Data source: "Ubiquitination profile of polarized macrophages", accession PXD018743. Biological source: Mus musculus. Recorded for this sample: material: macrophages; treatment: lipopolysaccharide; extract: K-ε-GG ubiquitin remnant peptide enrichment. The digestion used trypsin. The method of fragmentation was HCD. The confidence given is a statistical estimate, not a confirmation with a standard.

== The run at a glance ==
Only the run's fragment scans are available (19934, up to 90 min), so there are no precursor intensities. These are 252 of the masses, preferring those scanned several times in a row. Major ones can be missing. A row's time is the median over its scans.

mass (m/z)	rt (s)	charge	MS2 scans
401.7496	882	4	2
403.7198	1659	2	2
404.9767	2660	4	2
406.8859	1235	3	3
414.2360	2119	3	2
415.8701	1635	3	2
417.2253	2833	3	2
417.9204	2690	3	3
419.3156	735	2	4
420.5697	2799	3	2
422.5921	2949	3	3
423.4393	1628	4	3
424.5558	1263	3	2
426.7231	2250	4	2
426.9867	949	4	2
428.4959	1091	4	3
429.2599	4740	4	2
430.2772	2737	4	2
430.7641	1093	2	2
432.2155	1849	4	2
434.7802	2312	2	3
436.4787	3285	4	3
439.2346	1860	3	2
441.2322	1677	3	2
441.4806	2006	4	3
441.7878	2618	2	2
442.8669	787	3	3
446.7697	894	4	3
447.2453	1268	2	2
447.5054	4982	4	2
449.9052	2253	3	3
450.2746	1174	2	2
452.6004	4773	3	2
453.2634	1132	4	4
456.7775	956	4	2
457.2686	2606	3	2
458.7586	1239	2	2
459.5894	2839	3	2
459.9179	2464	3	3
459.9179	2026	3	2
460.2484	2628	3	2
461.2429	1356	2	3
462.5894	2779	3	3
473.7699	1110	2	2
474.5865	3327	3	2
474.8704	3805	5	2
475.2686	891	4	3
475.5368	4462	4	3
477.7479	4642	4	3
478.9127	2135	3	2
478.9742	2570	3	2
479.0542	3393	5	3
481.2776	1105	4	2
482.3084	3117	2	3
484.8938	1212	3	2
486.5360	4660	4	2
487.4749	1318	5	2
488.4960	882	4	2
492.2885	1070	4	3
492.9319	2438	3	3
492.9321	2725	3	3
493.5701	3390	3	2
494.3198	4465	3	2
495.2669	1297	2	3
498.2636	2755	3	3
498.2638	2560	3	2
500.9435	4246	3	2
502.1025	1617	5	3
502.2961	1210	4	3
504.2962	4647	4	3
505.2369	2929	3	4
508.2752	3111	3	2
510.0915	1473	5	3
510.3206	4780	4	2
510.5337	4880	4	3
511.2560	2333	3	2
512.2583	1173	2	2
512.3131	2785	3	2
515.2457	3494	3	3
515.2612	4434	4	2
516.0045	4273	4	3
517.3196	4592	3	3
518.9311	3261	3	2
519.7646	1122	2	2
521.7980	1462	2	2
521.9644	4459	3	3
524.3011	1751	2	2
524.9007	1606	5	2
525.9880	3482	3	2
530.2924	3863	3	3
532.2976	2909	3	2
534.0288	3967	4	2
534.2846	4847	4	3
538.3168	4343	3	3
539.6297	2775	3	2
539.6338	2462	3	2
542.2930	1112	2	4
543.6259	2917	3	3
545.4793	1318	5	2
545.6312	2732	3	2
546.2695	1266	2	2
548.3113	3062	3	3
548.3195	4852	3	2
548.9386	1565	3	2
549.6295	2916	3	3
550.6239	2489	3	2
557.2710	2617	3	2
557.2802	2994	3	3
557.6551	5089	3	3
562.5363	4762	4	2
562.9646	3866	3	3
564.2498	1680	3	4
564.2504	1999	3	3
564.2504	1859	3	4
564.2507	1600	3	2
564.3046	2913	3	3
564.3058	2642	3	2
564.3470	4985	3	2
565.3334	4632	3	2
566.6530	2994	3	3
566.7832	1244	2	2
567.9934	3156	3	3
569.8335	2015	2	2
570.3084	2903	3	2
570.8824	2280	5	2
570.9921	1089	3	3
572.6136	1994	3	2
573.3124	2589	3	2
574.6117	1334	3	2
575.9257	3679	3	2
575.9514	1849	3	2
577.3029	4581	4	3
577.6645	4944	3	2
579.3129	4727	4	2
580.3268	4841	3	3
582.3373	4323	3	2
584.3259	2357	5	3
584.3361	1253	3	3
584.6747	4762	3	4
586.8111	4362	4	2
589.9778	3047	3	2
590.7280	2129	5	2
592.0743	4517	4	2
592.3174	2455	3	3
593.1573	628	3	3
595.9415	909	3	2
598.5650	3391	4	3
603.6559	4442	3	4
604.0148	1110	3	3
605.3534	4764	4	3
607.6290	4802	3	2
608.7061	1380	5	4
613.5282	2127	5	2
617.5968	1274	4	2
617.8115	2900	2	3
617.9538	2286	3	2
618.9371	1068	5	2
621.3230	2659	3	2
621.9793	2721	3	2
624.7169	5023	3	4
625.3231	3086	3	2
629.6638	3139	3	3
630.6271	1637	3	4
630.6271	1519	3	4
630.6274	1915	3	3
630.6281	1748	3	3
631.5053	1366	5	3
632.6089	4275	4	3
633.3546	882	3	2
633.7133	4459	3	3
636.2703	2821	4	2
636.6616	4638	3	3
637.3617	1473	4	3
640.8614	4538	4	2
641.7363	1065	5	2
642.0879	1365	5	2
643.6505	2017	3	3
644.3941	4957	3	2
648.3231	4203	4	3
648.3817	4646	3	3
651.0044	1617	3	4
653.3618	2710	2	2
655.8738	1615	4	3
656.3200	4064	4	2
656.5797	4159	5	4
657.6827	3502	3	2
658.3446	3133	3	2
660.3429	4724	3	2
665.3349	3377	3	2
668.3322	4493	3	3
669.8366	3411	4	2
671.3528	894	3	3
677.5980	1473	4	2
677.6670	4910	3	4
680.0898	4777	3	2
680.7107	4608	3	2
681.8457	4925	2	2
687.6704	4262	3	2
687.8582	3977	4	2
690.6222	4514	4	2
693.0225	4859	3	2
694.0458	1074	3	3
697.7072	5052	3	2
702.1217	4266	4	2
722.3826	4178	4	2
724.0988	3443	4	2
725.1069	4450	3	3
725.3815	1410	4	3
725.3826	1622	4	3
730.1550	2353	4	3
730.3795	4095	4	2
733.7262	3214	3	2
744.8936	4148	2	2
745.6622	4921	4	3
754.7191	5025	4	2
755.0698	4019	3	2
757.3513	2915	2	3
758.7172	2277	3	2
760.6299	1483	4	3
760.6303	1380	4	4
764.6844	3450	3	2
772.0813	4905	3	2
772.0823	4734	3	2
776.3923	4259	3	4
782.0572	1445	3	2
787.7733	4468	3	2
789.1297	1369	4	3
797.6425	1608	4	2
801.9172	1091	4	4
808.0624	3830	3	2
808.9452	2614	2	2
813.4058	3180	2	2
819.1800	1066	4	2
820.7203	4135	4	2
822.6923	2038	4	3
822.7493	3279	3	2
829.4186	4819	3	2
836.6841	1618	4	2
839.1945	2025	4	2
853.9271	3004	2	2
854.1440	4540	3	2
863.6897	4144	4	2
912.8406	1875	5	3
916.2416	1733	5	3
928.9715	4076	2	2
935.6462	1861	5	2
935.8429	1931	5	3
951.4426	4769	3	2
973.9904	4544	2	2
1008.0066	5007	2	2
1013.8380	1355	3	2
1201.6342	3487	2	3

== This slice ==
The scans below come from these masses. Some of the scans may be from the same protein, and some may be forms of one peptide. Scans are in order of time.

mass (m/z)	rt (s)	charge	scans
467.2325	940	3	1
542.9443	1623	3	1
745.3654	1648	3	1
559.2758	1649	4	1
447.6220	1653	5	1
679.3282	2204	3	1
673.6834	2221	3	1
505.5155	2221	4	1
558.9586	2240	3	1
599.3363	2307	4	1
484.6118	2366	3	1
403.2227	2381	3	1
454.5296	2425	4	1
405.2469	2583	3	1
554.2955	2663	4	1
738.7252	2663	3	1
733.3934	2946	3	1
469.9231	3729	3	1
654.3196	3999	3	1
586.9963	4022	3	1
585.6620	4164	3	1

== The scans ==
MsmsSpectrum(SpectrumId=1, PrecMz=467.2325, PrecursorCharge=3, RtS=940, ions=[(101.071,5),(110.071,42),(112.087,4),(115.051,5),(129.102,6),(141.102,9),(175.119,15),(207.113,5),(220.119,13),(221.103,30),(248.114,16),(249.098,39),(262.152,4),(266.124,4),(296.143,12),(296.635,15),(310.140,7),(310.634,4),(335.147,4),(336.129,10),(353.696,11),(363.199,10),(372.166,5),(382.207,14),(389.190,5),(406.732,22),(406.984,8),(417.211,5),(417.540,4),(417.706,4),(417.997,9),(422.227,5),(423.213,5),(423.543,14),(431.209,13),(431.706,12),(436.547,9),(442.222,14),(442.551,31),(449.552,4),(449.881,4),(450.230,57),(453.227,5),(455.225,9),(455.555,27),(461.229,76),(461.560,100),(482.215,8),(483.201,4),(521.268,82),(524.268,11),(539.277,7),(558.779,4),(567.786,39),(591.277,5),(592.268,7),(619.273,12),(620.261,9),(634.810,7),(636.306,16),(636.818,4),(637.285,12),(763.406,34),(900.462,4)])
Peak identities: y1 +R at 175.119, y2 +S at 262.152, y3 +T at 363.199, y4 +S at 450.230, y5 +A at 521.268, y6 +K(gg) at 763.406, y6 2+ at 382.207, y7 +H at 900.462, y8 2+ +F at 524.268, y9 2+ +S at 567.786, b2 +QH at 266.124, b5 +SFH at 637.285, y7-NH3 2+ at 442.222, y9-H2O 2+ at 558.779, b2-H2O at 248.114, b2-NH3 at 249.098, b3-H2O at 335.147, b3-NH3 at 336.129, b4-H2O at 482.215, b4-NH3 at 483.201, b5-H2O at 619.273, b5-NH3 at 620.261, b5-H2O 2+ at 310.140, b5-NH3 2+ at 310.634, b6-H2O 2+ at 431.209, b6-NH3 2+ at 431.706, a1 at 101.071, p-H2O 3+ at 461.229, p-NH3 3+ at 461.560, internal HSF at 372.166, imm(H) at 110.071, imm(R-NH3) at 112.087
Interpretation: QHSFHK(gg)ASTSR
Probability correct: 99%
Protein: 3'-5' exoribonuclease HELZ2 (Helz2, E9QAM5)

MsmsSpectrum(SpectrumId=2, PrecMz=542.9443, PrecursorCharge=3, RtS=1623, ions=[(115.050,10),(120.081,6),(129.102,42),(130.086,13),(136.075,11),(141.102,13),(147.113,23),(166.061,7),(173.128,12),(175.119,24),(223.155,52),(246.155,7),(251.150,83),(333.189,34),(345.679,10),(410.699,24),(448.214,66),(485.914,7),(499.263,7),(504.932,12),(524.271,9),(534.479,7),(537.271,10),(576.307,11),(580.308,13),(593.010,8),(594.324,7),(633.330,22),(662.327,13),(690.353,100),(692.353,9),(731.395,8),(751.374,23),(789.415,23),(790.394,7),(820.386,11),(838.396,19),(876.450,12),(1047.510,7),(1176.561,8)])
Peak identities: nothing assigned
Interpretation: not identified

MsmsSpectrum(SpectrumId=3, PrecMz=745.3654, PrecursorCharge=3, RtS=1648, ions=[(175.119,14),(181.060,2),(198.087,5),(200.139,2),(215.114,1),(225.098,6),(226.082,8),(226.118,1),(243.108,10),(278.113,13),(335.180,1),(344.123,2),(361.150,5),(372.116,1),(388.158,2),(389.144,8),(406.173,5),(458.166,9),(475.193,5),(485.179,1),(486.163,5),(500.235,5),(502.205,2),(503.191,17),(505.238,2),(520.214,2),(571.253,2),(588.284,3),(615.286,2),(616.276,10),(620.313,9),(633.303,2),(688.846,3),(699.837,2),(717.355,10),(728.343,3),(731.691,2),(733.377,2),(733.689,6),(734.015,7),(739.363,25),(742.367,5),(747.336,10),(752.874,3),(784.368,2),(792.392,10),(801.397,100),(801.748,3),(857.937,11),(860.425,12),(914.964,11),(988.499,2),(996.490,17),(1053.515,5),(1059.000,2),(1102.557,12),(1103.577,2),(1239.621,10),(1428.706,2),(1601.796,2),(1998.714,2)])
Peak identities: y1 +R at 175.119, y4 +SQD at 505.238, y6 +NQ at 747.336, y7 +L at 860.425, y8 +K(gg) at 1102.557, y9 +H at 1239.621, y9 2+ at 620.313, y10 2+ +H at 688.846, y11 2+ +G at 717.355, y12 2+ +A at 752.874, y14 2+ +IP at 857.937, y15 2+ +N at 914.964, y16 2+ +Y at 996.490, y17 2+ +N at 1053.515, b2 +QN at 243.108, b3 +Y at 406.173, b4 +N at 520.214, b5 +I at 633.303, b7 +PA at 801.397, b13 at 1601.796, b2-H2O at 225.098, b2-NH3 at 226.082, b3-H2O at 388.158, b3-NH3 at 389.144, b4-H2O at 502.205, b4-NH3 at 503.191, b5-H2O at 615.286, b5-NH3 at 616.276, b7-NH3 at 784.368, b13-H2O 2+ at 792.392, a2 at 215.114, p-H2O 3+ at 739.363, internal PAG at 226.118, internal NY at 278.113, internal PAGHH at 500.235
Interpretation: QNYNIPAGHHK(gg)LNQSQDR
Probability correct: 99%
Protein: 3'-5' exoribonuclease HELZ2 (Helz2, E9QAM5)

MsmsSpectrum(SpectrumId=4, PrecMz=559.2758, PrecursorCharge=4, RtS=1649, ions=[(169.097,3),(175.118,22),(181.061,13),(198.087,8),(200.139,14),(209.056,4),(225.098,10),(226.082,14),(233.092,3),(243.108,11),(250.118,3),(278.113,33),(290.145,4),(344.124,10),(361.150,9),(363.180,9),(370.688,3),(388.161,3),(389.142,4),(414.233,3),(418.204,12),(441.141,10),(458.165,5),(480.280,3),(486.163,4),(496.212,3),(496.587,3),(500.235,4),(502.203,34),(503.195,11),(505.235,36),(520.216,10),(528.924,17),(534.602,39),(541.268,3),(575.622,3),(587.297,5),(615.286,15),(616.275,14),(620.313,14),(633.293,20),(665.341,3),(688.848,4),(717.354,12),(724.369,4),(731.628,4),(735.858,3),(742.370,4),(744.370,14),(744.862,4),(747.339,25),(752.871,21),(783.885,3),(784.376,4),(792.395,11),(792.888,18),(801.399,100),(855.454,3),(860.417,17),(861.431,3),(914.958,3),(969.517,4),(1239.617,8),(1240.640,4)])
Same neutral mass as scan 3, at another charge and at about the same time. Shared peaks include that scan's y6, y7, y9, y9 2+, y10 2+, y11 2+, y12 2+ and y15 2+.
Peak identities: y1 +R at 175.118, y2 +D at 290.145, y3 +Q at 418.204, y4 +S at 505.235, y6 +NQ at 747.339, y7 +L at 860.417, y9 +HK(gg) at 1239.617, y9 2+ at 620.313, y10 2+ +H at 688.848, y11 2+ +G at 717.354, y12 2+ +A at 752.871, y15 2+ +NIP at 914.958, b2 +QN at 243.108, b4 +YN at 520.216, b5 +I at 633.293, b7 +PA at 801.399, b12 2+ at 744.370, b12 3+ at 496.587, b13 3+ +N at 534.602, b2-H2O at 225.098, b2-NH3 at 226.082, b3-H2O at 388.161, b3-NH3 at 389.142, b4-H2O at 502.203, b4-NH3 at 503.195, b5-H2O at 615.286, b5-NH3 at 616.275, b12-NH3 2+ at 735.858, b13-H2O 2+ at 792.395, b13-NH3 2+ at 792.888, internal PA at 169.097, internal NY-CO at 250.118, internal NY at 278.113, internal PAGHH at 500.235, internal PAGHHK(gg) at 742.370
Interpretation: QNYNIPAGHHK(gg)LNQSQDR
Probability correct: 99%
Protein: 3'-5' exoribonuclease HELZ2 (Helz2, E9QAM5)

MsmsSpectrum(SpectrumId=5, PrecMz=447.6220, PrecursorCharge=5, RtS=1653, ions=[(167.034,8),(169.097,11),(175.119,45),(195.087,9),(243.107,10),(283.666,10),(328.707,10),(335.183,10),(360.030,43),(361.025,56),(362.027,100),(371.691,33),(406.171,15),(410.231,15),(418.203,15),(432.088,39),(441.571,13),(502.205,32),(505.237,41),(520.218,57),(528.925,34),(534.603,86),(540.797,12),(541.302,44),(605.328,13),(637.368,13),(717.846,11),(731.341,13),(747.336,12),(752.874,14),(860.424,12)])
The same neutral mass as scan 4, in a different charge state and at about the same time. Recurring here: scan 4's b4, b13 3+, y1, y3, y4, y6, y7 and y12 2+.
Peak identities: y1 +R at 175.119, y3 +QD at 418.203, y4 +S at 505.237, y6 +NQ at 747.336, y7 +L at 860.424, y12 2+ at 752.874, b2 +QN at 243.107, b3 +Y at 406.171, b4 +N at 520.218, b13 3+ at 534.603, b4-H2O at 502.205, internal PA at 169.097, internal GH at 195.087
Interpretation: QNYNIPAGHHK(gg)LNQSQDR
Probability correct: 99%
Protein: 3'-5' exoribonuclease HELZ2 (Helz2, E9QAM5)

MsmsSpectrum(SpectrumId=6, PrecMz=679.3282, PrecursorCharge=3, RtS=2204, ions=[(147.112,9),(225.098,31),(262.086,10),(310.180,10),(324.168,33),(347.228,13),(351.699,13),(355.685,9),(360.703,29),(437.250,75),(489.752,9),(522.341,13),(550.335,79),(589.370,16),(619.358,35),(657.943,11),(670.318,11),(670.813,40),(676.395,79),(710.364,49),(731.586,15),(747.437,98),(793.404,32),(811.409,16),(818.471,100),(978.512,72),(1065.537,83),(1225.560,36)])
Peak identities: y1 +K at 147.112, y3 +SL at 347.228, y4 +K(gg) at 589.370, y5 +S at 676.395, y6 +A at 747.437, y7 +A at 818.471, y8 +C(cam) at 978.512, y8 2+ at 489.752, y9 +S at 1065.537, y10 +C(cam) at 1225.560, b2 +HS at 225.098, b3 +V at 324.168, b4 +I at 437.250, b5 +L at 550.335, b6 +C(cam) at 710.364, b6 2+ at 355.685, b7 +T at 811.409, b7-H2O at 793.404, a5 at 522.341, internal C(cam)T at 262.086
Interpretation: HSVILC(cam)TC(cam)SC(cam)AASK(gg)SLK
Probability correct: 99%
Protein: 3'-5' exoribonuclease HELZ2 (Helz2, E9QAM5)

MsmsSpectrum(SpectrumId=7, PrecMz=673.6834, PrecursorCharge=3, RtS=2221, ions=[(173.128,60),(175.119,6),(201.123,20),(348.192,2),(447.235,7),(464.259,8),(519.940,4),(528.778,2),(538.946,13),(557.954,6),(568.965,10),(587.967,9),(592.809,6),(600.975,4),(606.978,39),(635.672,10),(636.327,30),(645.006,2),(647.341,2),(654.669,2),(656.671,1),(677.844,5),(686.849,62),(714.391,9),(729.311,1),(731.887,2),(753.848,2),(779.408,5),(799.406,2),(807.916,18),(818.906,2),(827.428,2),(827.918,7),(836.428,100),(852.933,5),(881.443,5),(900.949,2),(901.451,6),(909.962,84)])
Peak identities: y1 +R at 175.119, y6 at 714.391, y8 2+ +GR at 464.259, y9 2+ +E at 528.778, y10 2+ +Q at 592.809, y11 2+ +S at 636.327, y12 2+ +T at 686.849, y13 2+ +K(gg) at 807.916, y14 2+ +G at 836.428, y14 3+ at 557.954, y15 2+ +F at 909.962, y15 3+ at 606.978, b2 +SL at 201.123, b3 +F at 348.192, y12-H2O 2+ at 677.844, y13-NH3 2+ at 799.406, y14-H2O 2+ at 827.428, y14-NH3 2+ at 827.918, y15-H2O 2+ at 900.949, y15-NH3 2+ at 901.451, a2 at 173.128, internal FGK(gg) at 447.235
Interpretation: SLFGK(gg)TSQEGRPNQSLR
Probability correct: 99%
Protein: 3'-5' exoribonuclease HELZ2 (Helz2, E9QAM5)

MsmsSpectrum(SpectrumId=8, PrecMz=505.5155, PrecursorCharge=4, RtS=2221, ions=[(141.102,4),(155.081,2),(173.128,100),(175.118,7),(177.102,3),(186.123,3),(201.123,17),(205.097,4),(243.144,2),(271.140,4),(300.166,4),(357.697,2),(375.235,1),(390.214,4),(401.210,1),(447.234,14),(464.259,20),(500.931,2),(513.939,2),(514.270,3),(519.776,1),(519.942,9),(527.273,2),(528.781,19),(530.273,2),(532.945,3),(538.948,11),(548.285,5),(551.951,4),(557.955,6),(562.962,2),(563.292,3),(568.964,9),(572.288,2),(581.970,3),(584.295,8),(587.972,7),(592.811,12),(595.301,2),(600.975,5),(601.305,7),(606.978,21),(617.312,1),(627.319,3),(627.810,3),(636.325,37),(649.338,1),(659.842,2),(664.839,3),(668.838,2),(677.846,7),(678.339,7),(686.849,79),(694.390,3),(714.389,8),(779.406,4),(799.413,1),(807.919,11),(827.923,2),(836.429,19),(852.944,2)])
The same neutral mass as scan 7, in a different charge state and at about the same time. The peaks in common include scan 7's y9 2+, y10 2+, y11 2+, y12 2+, y13 2+, y14 2+, y14 3+ and y15 3+.
Peak identities: y1 +R at 175.118, y3 +SL at 375.235, y6 +PNQ at 714.389, y6 2+ at 357.697, y8 2+ +GR at 464.259, y9 2+ +E at 528.781, y10 2+ +Q at 592.811, y11 2+ +S at 636.325, y12 2+ +T at 686.849, y13 2+ +K(gg) at 807.919, y13 3+ at 538.948, y14 2+ +G at 836.429, y14 3+ at 557.955, y15 3+ +F at 606.978, b2 +SL at 201.123, y4-H2O 2+ at 243.144, y5-H2O 2+ at 300.166, y9-H2O 2+ at 519.776, y10-NH3 2+ at 584.295, y11-H2O 2+ at 627.319, y11-NH3 2+ at 627.810, y12-H2O 2+ at 677.846, y12-NH3 2+ at 678.339, y13-NH3 2+ at 799.413, y14-NH3 2+ at 827.923, a2 at 173.128, internal FG-CO at 177.102, internal FG at 205.097, internal FGK(gg) at 447.234, internal FGK(gg)T at 548.285
Interpretation: SLFGK(gg)TSQEGRPNQSLR
Probability correct: 99%
Protein: 3'-5' exoribonuclease HELZ2 (Helz2, E9QAM5)

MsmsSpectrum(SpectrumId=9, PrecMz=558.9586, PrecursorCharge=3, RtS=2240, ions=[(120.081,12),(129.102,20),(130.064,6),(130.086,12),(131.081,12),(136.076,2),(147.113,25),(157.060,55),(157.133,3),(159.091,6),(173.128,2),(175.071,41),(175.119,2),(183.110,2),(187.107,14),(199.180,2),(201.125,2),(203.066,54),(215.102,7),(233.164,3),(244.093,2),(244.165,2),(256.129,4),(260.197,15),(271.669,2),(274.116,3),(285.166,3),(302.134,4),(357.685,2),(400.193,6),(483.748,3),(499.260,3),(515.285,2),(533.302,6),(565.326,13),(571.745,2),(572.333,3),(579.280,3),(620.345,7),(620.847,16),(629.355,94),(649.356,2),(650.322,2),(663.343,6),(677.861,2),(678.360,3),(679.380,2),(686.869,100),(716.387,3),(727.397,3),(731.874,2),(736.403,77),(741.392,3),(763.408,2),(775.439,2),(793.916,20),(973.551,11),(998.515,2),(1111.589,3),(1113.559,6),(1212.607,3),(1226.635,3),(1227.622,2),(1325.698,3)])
Peak identities: y1 +K at 147.113, y2 +L at 260.197, y4 +SW at 533.302, y5 +K(gg) at 775.439, y7 +PT at 973.551, y8 2+ +R at 565.326, y9 2+ +Q at 629.355, y10 2+ +D at 686.869, y11 2+ +V at 736.403, y12 2+ +D at 793.916, b2 +SD at 203.066, b3 +V at 302.134, y1-H2O at 129.102, y1-NH3 at 130.086, y9-H2O 2+ at 620.345, y9-NH3 2+ at 620.847, y10-H2O 2+ at 677.861, y10-NH3 2+ at 678.360, y11-H2O 2+ at 727.397, a2 at 175.071, internal DV-CO at 187.107, internal DV at 215.102, internal DQ at 244.093, internal SW at 274.116, internal QR at 285.166, internal DQR at 400.193, internal VDQR at 499.260, imm(W) at 159.091
Interpretation: SDVDQRPTK(gg)SWLK via the M+1 peak
Probability correct: 99%
Protein: 3'-5' exoribonuclease HELZ2 (Helz2, E9QAM5)

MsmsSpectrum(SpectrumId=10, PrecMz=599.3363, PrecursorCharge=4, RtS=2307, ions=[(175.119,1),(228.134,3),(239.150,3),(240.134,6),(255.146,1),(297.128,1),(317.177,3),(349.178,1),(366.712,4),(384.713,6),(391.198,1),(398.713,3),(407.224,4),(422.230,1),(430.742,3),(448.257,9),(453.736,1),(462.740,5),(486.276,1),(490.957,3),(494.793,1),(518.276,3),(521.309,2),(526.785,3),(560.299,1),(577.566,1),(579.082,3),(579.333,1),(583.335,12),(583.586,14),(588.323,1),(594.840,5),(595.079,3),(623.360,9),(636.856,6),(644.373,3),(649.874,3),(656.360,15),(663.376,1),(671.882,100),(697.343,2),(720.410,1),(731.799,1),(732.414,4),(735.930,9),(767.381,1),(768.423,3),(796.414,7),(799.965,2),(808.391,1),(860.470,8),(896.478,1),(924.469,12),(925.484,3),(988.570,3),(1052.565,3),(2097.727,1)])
Peak identities: nothing assigned
Interpretation: no reliable match

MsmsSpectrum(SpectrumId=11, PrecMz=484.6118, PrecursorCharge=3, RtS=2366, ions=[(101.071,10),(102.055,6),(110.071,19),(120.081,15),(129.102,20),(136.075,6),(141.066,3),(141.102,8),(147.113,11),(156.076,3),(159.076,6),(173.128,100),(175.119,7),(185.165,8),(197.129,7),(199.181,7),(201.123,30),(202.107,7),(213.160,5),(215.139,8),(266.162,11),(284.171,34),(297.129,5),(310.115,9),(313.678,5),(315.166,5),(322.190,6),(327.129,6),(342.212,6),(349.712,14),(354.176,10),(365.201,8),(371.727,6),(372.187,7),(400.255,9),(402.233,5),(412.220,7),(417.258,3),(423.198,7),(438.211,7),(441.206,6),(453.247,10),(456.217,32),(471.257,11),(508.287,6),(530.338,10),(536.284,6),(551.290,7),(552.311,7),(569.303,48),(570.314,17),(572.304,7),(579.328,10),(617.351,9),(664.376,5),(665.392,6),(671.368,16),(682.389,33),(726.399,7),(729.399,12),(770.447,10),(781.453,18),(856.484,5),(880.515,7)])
Peak identities: y1 +K at 147.113, y2 +H at 284.171, y4 +GD at 456.217, y5 +L at 569.303, y6 +L at 682.389, y7 +V at 781.453, y8 +V at 880.515, b2 +TV at 201.123, b4 +EK(gg) at 572.304, b5 +V at 671.368, b6 +V at 770.447, y1-H2O at 129.102, y2-H2O at 266.162, y4-H2O at 438.211, y5-H2O at 551.290, y6-H2O at 664.376, y10-H2O 2+ at 617.351, a2 at 173.128, internal VL-CO at 185.165, internal VL at 213.160, internal GDH at 310.115, internal K(gg)V at 342.212, internal EK(gg)-H2O at 354.176, internal EK(gg) at 372.187, internal LGDH at 423.198, internal VEK(gg)-H2O at 453.247, internal VEK(gg) at 471.257, imm(E) at 102.055, imm(H) at 110.071
Interpretation: TVEK(gg)VVLLGDHK
Probability correct: 99%
Protein: 3'-5' exoribonuclease HELZ2 (Helz2, E9QAM5)

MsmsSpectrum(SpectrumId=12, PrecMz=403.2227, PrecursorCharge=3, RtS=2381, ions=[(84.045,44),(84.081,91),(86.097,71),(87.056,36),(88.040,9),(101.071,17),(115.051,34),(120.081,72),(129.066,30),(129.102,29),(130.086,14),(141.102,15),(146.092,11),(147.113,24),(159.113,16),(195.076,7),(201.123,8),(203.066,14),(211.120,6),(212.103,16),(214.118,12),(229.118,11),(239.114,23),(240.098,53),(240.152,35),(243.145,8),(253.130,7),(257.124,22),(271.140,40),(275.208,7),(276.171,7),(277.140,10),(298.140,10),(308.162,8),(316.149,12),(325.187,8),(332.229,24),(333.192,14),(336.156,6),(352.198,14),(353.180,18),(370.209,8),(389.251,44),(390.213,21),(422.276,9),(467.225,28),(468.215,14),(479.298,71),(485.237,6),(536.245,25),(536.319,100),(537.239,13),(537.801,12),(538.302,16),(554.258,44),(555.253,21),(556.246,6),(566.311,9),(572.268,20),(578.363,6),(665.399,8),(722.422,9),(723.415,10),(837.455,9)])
Peak identities: y1 +K at 147.113, y2 +K(gg) at 389.251, y3 +F at 536.319, y5 +SV at 722.422, y6 +D at 837.455, b2 +QQ at 257.124, b3 +L at 370.209, b4 +D at 485.237, b5 +S at 572.268, y1-H2O at 129.102, y1-NH3 at 130.086, b2-H2O at 239.114, b2-NH3 at 240.098, b3-H2O at 352.198, b3-NH3 at 353.180, b4-H2O at 467.225, b5-H2O at 554.258, a1 at 101.071, internal LD-CO at 201.123, internal DS at 203.066, internal LD at 229.118, internal LDS-H2O at 298.140, internal LDS at 316.149, internal FK(gg) at 390.213, imm(Q-NH3) at 84.045, imm(K-NH3) at 84.081, imm(L/I) at 86.097, imm(D) at 88.040, imm(F) at 120.081
Interpretation: QQLDSVFK(gg)K via the M+1 peak
Probability correct: 99%
Protein: 3'-5' exoribonuclease HELZ2 (Helz2, E9QAM5)

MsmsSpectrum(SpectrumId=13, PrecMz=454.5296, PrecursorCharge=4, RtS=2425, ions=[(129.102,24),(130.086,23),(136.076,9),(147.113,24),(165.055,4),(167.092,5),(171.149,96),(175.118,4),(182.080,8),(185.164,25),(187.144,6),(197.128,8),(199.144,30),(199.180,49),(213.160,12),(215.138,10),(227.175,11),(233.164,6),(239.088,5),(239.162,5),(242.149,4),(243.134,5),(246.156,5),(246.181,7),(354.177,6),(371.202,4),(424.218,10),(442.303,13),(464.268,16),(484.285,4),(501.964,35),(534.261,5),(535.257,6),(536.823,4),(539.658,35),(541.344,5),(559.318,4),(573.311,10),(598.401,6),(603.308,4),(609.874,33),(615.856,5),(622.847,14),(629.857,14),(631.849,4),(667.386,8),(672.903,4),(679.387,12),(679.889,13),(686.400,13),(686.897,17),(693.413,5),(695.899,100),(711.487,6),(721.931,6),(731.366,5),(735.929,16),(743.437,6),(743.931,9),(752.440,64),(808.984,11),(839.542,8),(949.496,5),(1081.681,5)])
Peak identities: y1 +K at 147.113, y2 +V at 246.181, y4 +PV at 442.303, y5 +R at 598.401, y6 +L at 711.487, y7 +Q at 839.542, y8 +K(gg) at 1081.681, y8 2+ at 541.344, y9 2+ +H at 609.874, y10 2+ +D at 667.386, y11 2+ +G at 695.899, y11 3+ at 464.268, y12 2+ +L at 752.440, y12 3+ at 501.964, y13 2+ +L at 808.984, y13 3+ at 539.658, b2 +VV at 199.144, b12 2+ at 735.929, y1-H2O at 129.102, y1-NH3 at 130.086, y11-H2O 2+ at 686.897, y12-H2O 2+ at 743.437, y12-NH3 2+ at 743.931, a2 at 171.149, internal VL-CO at 185.164, internal PV at 197.128, internal LL-CO at 199.180, internal VL at 213.160, internal LL at 227.175, internal QL at 242.149, internal K(gg)Q at 371.202, internal K(gg)QL at 484.285
Interpretation: VVLLGDHK(gg)QLRPVVK
Probability correct: 99%
Protein: 3'-5' exoribonuclease HELZ2 (Helz2, E9QAM5)

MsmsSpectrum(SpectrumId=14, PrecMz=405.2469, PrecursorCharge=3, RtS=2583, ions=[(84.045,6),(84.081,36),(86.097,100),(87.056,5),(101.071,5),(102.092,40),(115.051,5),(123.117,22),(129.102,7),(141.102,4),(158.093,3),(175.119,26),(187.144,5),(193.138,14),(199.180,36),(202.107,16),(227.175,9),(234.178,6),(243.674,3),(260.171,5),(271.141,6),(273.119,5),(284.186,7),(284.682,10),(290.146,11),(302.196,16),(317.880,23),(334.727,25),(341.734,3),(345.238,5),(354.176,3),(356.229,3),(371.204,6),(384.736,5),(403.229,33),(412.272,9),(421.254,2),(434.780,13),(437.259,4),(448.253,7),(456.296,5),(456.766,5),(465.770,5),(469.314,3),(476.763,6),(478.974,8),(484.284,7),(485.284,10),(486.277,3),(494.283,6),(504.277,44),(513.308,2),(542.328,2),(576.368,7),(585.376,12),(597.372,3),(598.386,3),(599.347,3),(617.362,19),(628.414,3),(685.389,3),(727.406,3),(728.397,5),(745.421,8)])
Peak identities: y1 +R at 175.119, y2 +D at 290.146, y3 +L at 403.229, y4 +T at 504.277, y5 +L at 617.362, y6 +Q at 745.421, y7 2+ +K(gg) at 494.283, b2 +II at 227.175, b3 +K(gg) at 469.314, b4 +Q at 597.372, y1-NH3 at 158.093, y2-NH3 at 273.119, y5-H2O at 599.347, y6-H2O at 727.406, y6-NH3 at 728.397, a2 at 199.180, internal IK(gg) at 356.229, internal K(gg)Q at 371.204, internal IK(gg)Q at 484.284, imm(Q-NH3) at 84.045, imm(L/I) at 86.097, imm(Q) at 101.071
Interpretation: IIK(gg)QLTLDR
Probability correct: 99%
Protein: 3'-5' exoribonuclease HELZ2 (Helz2, E9QAM5)

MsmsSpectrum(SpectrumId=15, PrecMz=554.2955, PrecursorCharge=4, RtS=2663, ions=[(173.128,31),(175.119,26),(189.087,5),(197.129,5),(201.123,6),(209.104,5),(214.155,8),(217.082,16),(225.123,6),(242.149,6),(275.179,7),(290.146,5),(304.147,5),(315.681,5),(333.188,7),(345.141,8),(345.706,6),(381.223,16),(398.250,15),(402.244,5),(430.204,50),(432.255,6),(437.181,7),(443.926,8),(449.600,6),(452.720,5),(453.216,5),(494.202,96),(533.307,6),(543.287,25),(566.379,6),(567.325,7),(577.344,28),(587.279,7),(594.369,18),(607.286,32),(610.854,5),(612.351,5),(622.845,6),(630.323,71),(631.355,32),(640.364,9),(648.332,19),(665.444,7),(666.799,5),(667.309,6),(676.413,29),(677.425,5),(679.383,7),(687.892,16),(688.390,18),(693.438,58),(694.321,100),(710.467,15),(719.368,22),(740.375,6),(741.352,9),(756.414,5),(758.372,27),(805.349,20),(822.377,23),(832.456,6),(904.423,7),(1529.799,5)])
Peak identities: y1 +R at 175.119, y2 +D at 290.146, y3 +M(ox) at 437.181, y4 +G at 494.202, y5 +L at 607.286, y5 2+ at 304.147, y6 +S at 694.321, y7 +Q at 822.377, b2 +QL at 242.149, b3 +R at 398.250, b5 +PV at 594.369, b6 +V at 693.438, b10 2+ at 640.364, y4-CH4SO at 430.204, y5-CH4SO at 543.287, y6-CH4SO at 630.323, y7-NH3 at 805.349, b2-NH3 at 225.123, b3-NH3 at 381.223, b5-NH3 at 577.344, b6-NH3 at 676.413, b9-H2O 2+ at 567.325, b10-H2O 2+ at 631.355, b11-H2O 2+ at 687.892, b11-NH3 2+ at 688.390, a2 at 214.155, a5 at 566.379, a6 at 665.444, internal SL-CO at 173.128, internal SE-CO at 189.087, internal PV at 197.129, internal SL at 201.123, internal SE at 217.082, internal SEQ at 345.141, internal K(gg)SEQ at 587.279
Interpretation: QLRPVVK(gg)SEQLQSLGM(ox)DR
Probability correct: 99%
Protein: 3'-5' exoribonuclease HELZ2 (Helz2, E9QAM5)

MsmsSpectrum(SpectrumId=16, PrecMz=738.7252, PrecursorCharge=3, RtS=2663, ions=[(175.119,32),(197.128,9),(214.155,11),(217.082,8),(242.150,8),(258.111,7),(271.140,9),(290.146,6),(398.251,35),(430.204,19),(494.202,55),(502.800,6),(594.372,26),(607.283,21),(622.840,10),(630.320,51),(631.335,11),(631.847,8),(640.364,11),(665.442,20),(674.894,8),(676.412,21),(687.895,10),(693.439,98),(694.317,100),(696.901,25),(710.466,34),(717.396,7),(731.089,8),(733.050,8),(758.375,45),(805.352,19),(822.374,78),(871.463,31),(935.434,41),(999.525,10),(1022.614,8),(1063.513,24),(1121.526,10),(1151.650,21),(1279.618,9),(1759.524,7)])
Same neutral mass as scan 15, in a different charge state and at about the same time. The peaks in common include scan 15's b6, b10 2+, y1, y2, y4, y5, y6 and y7.
Peak identities: y1 +R at 175.119, y2 +D at 290.146, y4 +GM(ox) at 494.202, y5 +L at 607.283, y6 +S at 694.317, y7 +Q at 822.374, y9 +QL at 1063.513, b2 +QL at 242.150, b3 +R at 398.251, b5 +PV at 594.372, b6 +V at 693.439, b8 +K(gg)S at 1022.614, b9 +E at 1151.650, b10 2+ +Q at 640.364, b11 2+ +L at 696.901, y4-CH4SO at 430.204, y6-CH4SO at 630.320, y7-CH4SO at 758.375, y7-NH3 at 805.352, y8-CH4SO at 871.463, y9-CH4SO at 999.525, b6-NH3 at 676.412, b8-H2O 2+ at 502.800, b10-NH3 2+ at 631.847, b11-H2O 2+ at 687.895, a2 at 214.155, a6 at 665.442, p-CH4SO 3+ at 717.396, p-NH3 3+ at 733.050, internal PV at 197.128, internal SE at 217.082, internal EQ at 258.111
Interpretation: QLRPVVK(gg)SEQLQSLGM(ox)DR
Probability correct: 99%
Protein: 3'-5' exoribonuclease HELZ2 (Helz2, E9QAM5)

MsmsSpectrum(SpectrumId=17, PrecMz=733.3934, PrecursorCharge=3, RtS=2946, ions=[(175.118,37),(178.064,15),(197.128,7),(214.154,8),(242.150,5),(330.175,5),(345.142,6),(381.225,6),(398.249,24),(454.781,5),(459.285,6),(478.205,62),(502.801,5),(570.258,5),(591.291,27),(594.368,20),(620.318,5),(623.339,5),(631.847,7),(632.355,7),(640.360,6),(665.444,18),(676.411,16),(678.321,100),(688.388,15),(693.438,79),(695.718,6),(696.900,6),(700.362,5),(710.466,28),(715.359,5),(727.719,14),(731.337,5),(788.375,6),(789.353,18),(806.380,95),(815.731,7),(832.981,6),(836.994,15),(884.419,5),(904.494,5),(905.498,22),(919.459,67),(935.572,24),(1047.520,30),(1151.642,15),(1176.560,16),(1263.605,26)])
Compared with scan 15, the neutral mass is about 15.99 Da lighter. Recurring here: scan 15's b2, b3, b5, b6, b10 2+ and y1. Shifted by that mass: scan 15's y4 to 478.205, y5 to 591.291, y6 to 678.321, y7 to 806.380.
Peak identities: y1 +R at 175.118, y4 +GMD at 478.205, y5 +L at 591.291, y6 +S at 678.321, y7 +Q at 806.380, y8 +L at 919.459, y9 +Q at 1047.520, y10 +E at 1176.560, y11 +S at 1263.605, b2 +QL at 242.150, b3 +R at 398.249, b5 +PV at 594.368, b6 +V at 693.438, b7 +K(gg) at 935.572, b9 +SE at 1151.642, b10 2+ +Q at 640.360, b11 2+ +L at 696.900, y7-H2O at 788.375, y7-NH3 at 789.353, b3-NH3 at 381.225, b6-NH3 at 676.411, b7-H2O 2+ at 459.285, b8-H2O 2+ at 502.801, b10-NH3 2+ at 631.847, b11-NH3 2+ at 688.388, a2 at 214.154, a6 at 665.444, p-NH3 3+ at 727.719, internal PV at 197.128, internal K(gg)S at 330.175, internal SEQ at 345.142
Interpretation: QLRPVVK(gg)SEQLQSLGMDR
Probability correct: 99%
Protein: 3'-5' exoribonuclease HELZ2 (Helz2, E9QAM5)

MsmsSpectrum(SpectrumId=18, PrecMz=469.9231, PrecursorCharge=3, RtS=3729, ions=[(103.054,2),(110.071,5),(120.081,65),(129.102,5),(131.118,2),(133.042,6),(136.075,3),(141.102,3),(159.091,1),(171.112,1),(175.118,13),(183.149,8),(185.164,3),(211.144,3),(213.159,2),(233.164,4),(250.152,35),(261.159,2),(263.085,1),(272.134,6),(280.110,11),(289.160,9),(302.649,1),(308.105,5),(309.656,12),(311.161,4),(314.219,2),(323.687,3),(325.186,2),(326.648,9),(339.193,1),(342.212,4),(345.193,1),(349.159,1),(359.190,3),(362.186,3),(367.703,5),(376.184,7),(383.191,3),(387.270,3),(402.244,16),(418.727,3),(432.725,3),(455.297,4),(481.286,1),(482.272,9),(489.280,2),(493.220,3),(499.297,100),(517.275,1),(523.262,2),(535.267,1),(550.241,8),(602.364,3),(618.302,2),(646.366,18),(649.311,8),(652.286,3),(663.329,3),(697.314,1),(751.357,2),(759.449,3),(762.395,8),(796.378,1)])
Peak identities: y1 +R at 175.118, y2 +N at 289.160, y3 +I at 402.244, y4 +P at 499.297, y4 2+ at 250.152, y5 +F at 646.366, y5 2+ at 323.687, y6 +L at 759.449, b2 +C(cam)F at 308.105, b3 +K(gg) at 550.241, b4 +V at 649.311, b5 +L at 762.395, y2-NH3 at 272.134, y4-H2O at 481.286, y4-NH3 at 482.272, a1 at 133.042, a2 at 280.110, internal PI-CO at 183.149, internal VL-CO at 185.164, internal PI at 211.144, internal VL at 213.159, internal LF-CO at 233.164, internal LF at 261.159, internal K(gg)V-CO at 314.219, internal PIN at 325.186, internal K(gg)V at 342.212, internal K(gg)VL at 455.297, internal FK(gg)V at 489.280, internal FK(gg)VL at 602.364, imm(F) at 120.081
Interpretation: C(cam)FK(gg)VLFPINR
Probability correct: 99%
Protein: 3'-5' exoribonuclease HELZ2 (Helz2, E9QAM5)

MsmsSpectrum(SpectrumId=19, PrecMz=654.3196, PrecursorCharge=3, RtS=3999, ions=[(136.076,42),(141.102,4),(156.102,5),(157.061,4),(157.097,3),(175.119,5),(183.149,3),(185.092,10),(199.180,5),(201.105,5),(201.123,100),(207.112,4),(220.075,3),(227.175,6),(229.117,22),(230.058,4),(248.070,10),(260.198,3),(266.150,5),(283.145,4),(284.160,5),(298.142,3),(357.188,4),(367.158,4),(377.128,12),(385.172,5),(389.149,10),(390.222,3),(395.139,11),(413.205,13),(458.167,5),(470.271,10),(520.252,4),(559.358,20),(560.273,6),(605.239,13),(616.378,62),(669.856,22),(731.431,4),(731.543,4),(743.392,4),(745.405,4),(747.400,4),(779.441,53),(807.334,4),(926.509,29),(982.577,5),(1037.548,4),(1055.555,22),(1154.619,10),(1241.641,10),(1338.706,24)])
Peak identities: y2 +LK at 260.198, y4 +GK(gg) at 559.358, y5 +G at 616.378, y6 +Y at 779.441, y6 2+ at 390.222, y7 +F at 926.509, y8 +E at 1055.555, y9 +V at 1154.619, y10 +S at 1241.641, y11 +P at 1338.706, y11 2+ at 669.856, y12 2+ +F at 743.392, b2 +DI at 229.117, b3 +C(cam) at 389.149, b7 at 807.334, y8-H2O at 1037.548, b4-H2O at 458.167, b5-H2O at 605.239, a2 at 201.123, internal PS-CO at 157.097, internal PS at 185.092, internal C(cam)S-CO at 220.075, internal C(cam)S-H2O at 230.058, internal C(cam)S at 248.070, internal PSV-H2O at 266.150, internal PSV at 284.160, internal GGK(gg) at 357.188, internal C(cam)SF-H2O at 377.128, internal C(cam)SF at 395.139, internal PSVE at 413.205, internal GGK(gg)L at 470.271, internal YGGK(gg) at 520.252, internal PSVEF at 560.273, imm(Y) at 136.076
Interpretation: DIC(cam)SFPSVEFYGGK(gg)LK
Probability correct: 99%
Protein: 3'-5' exoribonuclease HELZ2 (Helz2, E9QAM5)

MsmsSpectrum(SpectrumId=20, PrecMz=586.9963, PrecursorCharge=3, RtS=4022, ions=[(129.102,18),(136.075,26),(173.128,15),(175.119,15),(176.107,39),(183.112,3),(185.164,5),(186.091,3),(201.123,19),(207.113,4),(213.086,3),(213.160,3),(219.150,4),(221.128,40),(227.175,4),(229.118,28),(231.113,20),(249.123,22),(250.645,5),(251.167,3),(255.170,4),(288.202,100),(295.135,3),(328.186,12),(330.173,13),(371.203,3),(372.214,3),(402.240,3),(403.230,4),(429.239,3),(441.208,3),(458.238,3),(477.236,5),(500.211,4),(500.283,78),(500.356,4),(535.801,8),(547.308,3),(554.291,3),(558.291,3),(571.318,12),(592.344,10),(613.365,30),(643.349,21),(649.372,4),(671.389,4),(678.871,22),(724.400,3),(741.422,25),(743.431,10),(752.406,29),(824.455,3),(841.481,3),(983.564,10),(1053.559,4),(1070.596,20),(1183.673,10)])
Peak identities: y1 +R at 175.119, y2 +L at 288.202, y3 +D at 403.230, y4 +P at 500.283, y4 2+ at 250.645, y5 +L at 613.365, y6 +Q at 741.422, y7 +K(gg) at 983.564, y8 +S at 1070.596, y8 2+ at 535.801, y9 +L at 1183.673, y9 2+ at 592.344, b2 +FT at 249.123, b4 +VE at 477.236, y6-NH3 at 724.400, y8-NH3 at 1053.559, b2-H2O at 231.113, b5-H2O at 558.291, a2 at 221.128, internal TV-CO at 173.128, internal TV-H2O at 183.112, internal VL-CO at 185.164, internal TV at 201.123, internal PD at 213.086, internal VL at 213.160, internal VE at 229.118, internal VEV at 328.186, internal K(gg)Q at 371.203, internal SK(gg)Q at 458.238, internal LSK(gg)Q at 571.318
Interpretation: FTVEVLSK(gg)QLPDLR
Probability correct: 99%
Protein: 3'-5' exoribonuclease HELZ2 (Helz2, E9QAM5)

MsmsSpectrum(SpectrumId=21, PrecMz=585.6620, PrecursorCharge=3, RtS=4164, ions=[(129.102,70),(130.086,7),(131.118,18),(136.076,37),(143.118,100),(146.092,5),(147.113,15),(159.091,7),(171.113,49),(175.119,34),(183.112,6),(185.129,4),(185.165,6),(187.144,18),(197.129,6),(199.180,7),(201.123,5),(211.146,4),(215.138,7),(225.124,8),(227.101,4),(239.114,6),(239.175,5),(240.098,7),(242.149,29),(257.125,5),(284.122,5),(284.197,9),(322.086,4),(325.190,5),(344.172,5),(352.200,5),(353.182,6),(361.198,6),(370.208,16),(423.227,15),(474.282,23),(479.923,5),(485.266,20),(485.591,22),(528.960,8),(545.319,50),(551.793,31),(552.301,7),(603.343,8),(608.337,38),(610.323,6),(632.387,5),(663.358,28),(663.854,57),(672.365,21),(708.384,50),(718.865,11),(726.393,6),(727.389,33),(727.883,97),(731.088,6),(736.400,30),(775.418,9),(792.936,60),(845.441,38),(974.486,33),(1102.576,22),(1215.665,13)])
Peak identities: y1 +R at 175.119, y2 +W at 361.198, y3 +L at 474.282, y4 +A at 545.319, y5 +Y at 708.384, y6 +H at 845.441, y6 2+ at 423.227, y7 +E at 974.486, y8 +K at 1102.576, y8 2+ at 551.793, y9 +I at 1215.665, y9 2+ at 608.337, y10 2+ +Q at 672.365, y11 2+ +Q at 736.400, y12 2+ +L at 792.936, y12 3+ at 528.960, b2 +GL at 171.113, b3 +L at 284.197, y2-NH3 at 344.172, y10-H2O 2+ at 663.358, y10-NH3 2+ at 663.854, y11-H2O 2+ at 727.389, y11-NH3 2+ at 727.883, a2 at 143.118, internal AL at 185.129, internal LQ at 242.149, internal QQ at 257.125, internal LQQ at 370.208, imm(Y) at 136.076, imm(W) at 159.091
Interpretation: GLLQQIKEHYALWR
Probability correct: 99%
Protein: Alpha-1,3-mannosyl-glycoprotein 2-beta-N-acetylglucosaminyltransferase (Mgat1, P27808)

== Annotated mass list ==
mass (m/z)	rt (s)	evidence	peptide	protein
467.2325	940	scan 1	QHSFHK(gg)ASTSR	Helz2
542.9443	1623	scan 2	unknown	-
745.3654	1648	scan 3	QNYNIPAGHHK(gg)LNQSQDR	Helz2
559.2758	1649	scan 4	QNYNIPAGHHK(gg)LNQSQDR	Helz2
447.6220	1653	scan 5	QNYNIPAGHHK(gg)LNQSQDR	Helz2
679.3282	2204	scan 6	HSVILC(cam)TC(cam)SC(cam)AASK(gg)SLK	Helz2
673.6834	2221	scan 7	SLFGK(gg)TSQEGRPNQSLR	Helz2
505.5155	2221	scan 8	SLFGK(gg)TSQEGRPNQSLR	Helz2
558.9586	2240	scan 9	SDVDQRPTK(gg)SWLK via the M+1 peak	Helz2
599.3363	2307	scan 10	unknown	-
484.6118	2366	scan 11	TVEK(gg)VVLLGDHK	Helz2
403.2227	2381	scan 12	QQLDSVFK(gg)K via the M+1 peak	Helz2
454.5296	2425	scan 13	VVLLGDHK(gg)QLRPVVK	Helz2
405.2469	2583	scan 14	IIK(gg)QLTLDR	Helz2
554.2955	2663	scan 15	QLRPVVK(gg)SEQLQSLGM(ox)DR	Helz2
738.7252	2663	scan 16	QLRPVVK(gg)SEQLQSLGM(ox)DR	Helz2
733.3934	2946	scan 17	QLRPVVK(gg)SEQLQSLGMDR	Helz2
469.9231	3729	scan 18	C(cam)FK(gg)VLFPINR	Helz2
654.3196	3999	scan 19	DIC(cam)SFPSVEFYGGK(gg)LK	Helz2
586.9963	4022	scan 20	FTVEVLSK(gg)QLPDLR	Helz2
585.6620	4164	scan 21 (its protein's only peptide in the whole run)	GLLQQIKEHYALWR	Mgat1 (rests on one peptide)

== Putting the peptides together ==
- Scans 1, 3, 4, 5, 6, 7, 8, 9, 11, 12, 13, 14, 15, 16, 17, 18, 19 and 20: 13 peptides of 3'-5' exoribonuclease HELZ2 (Helz2, E9QAM5). These scans cover residues 1794-1802, 1984-1993, 2326-2339, 2423-2433, 2438-2455, 2560-2576, 2631-2647, 2677-2706, 2728-2743, 2801-2809 and 2868-2880 of its 2947 residues.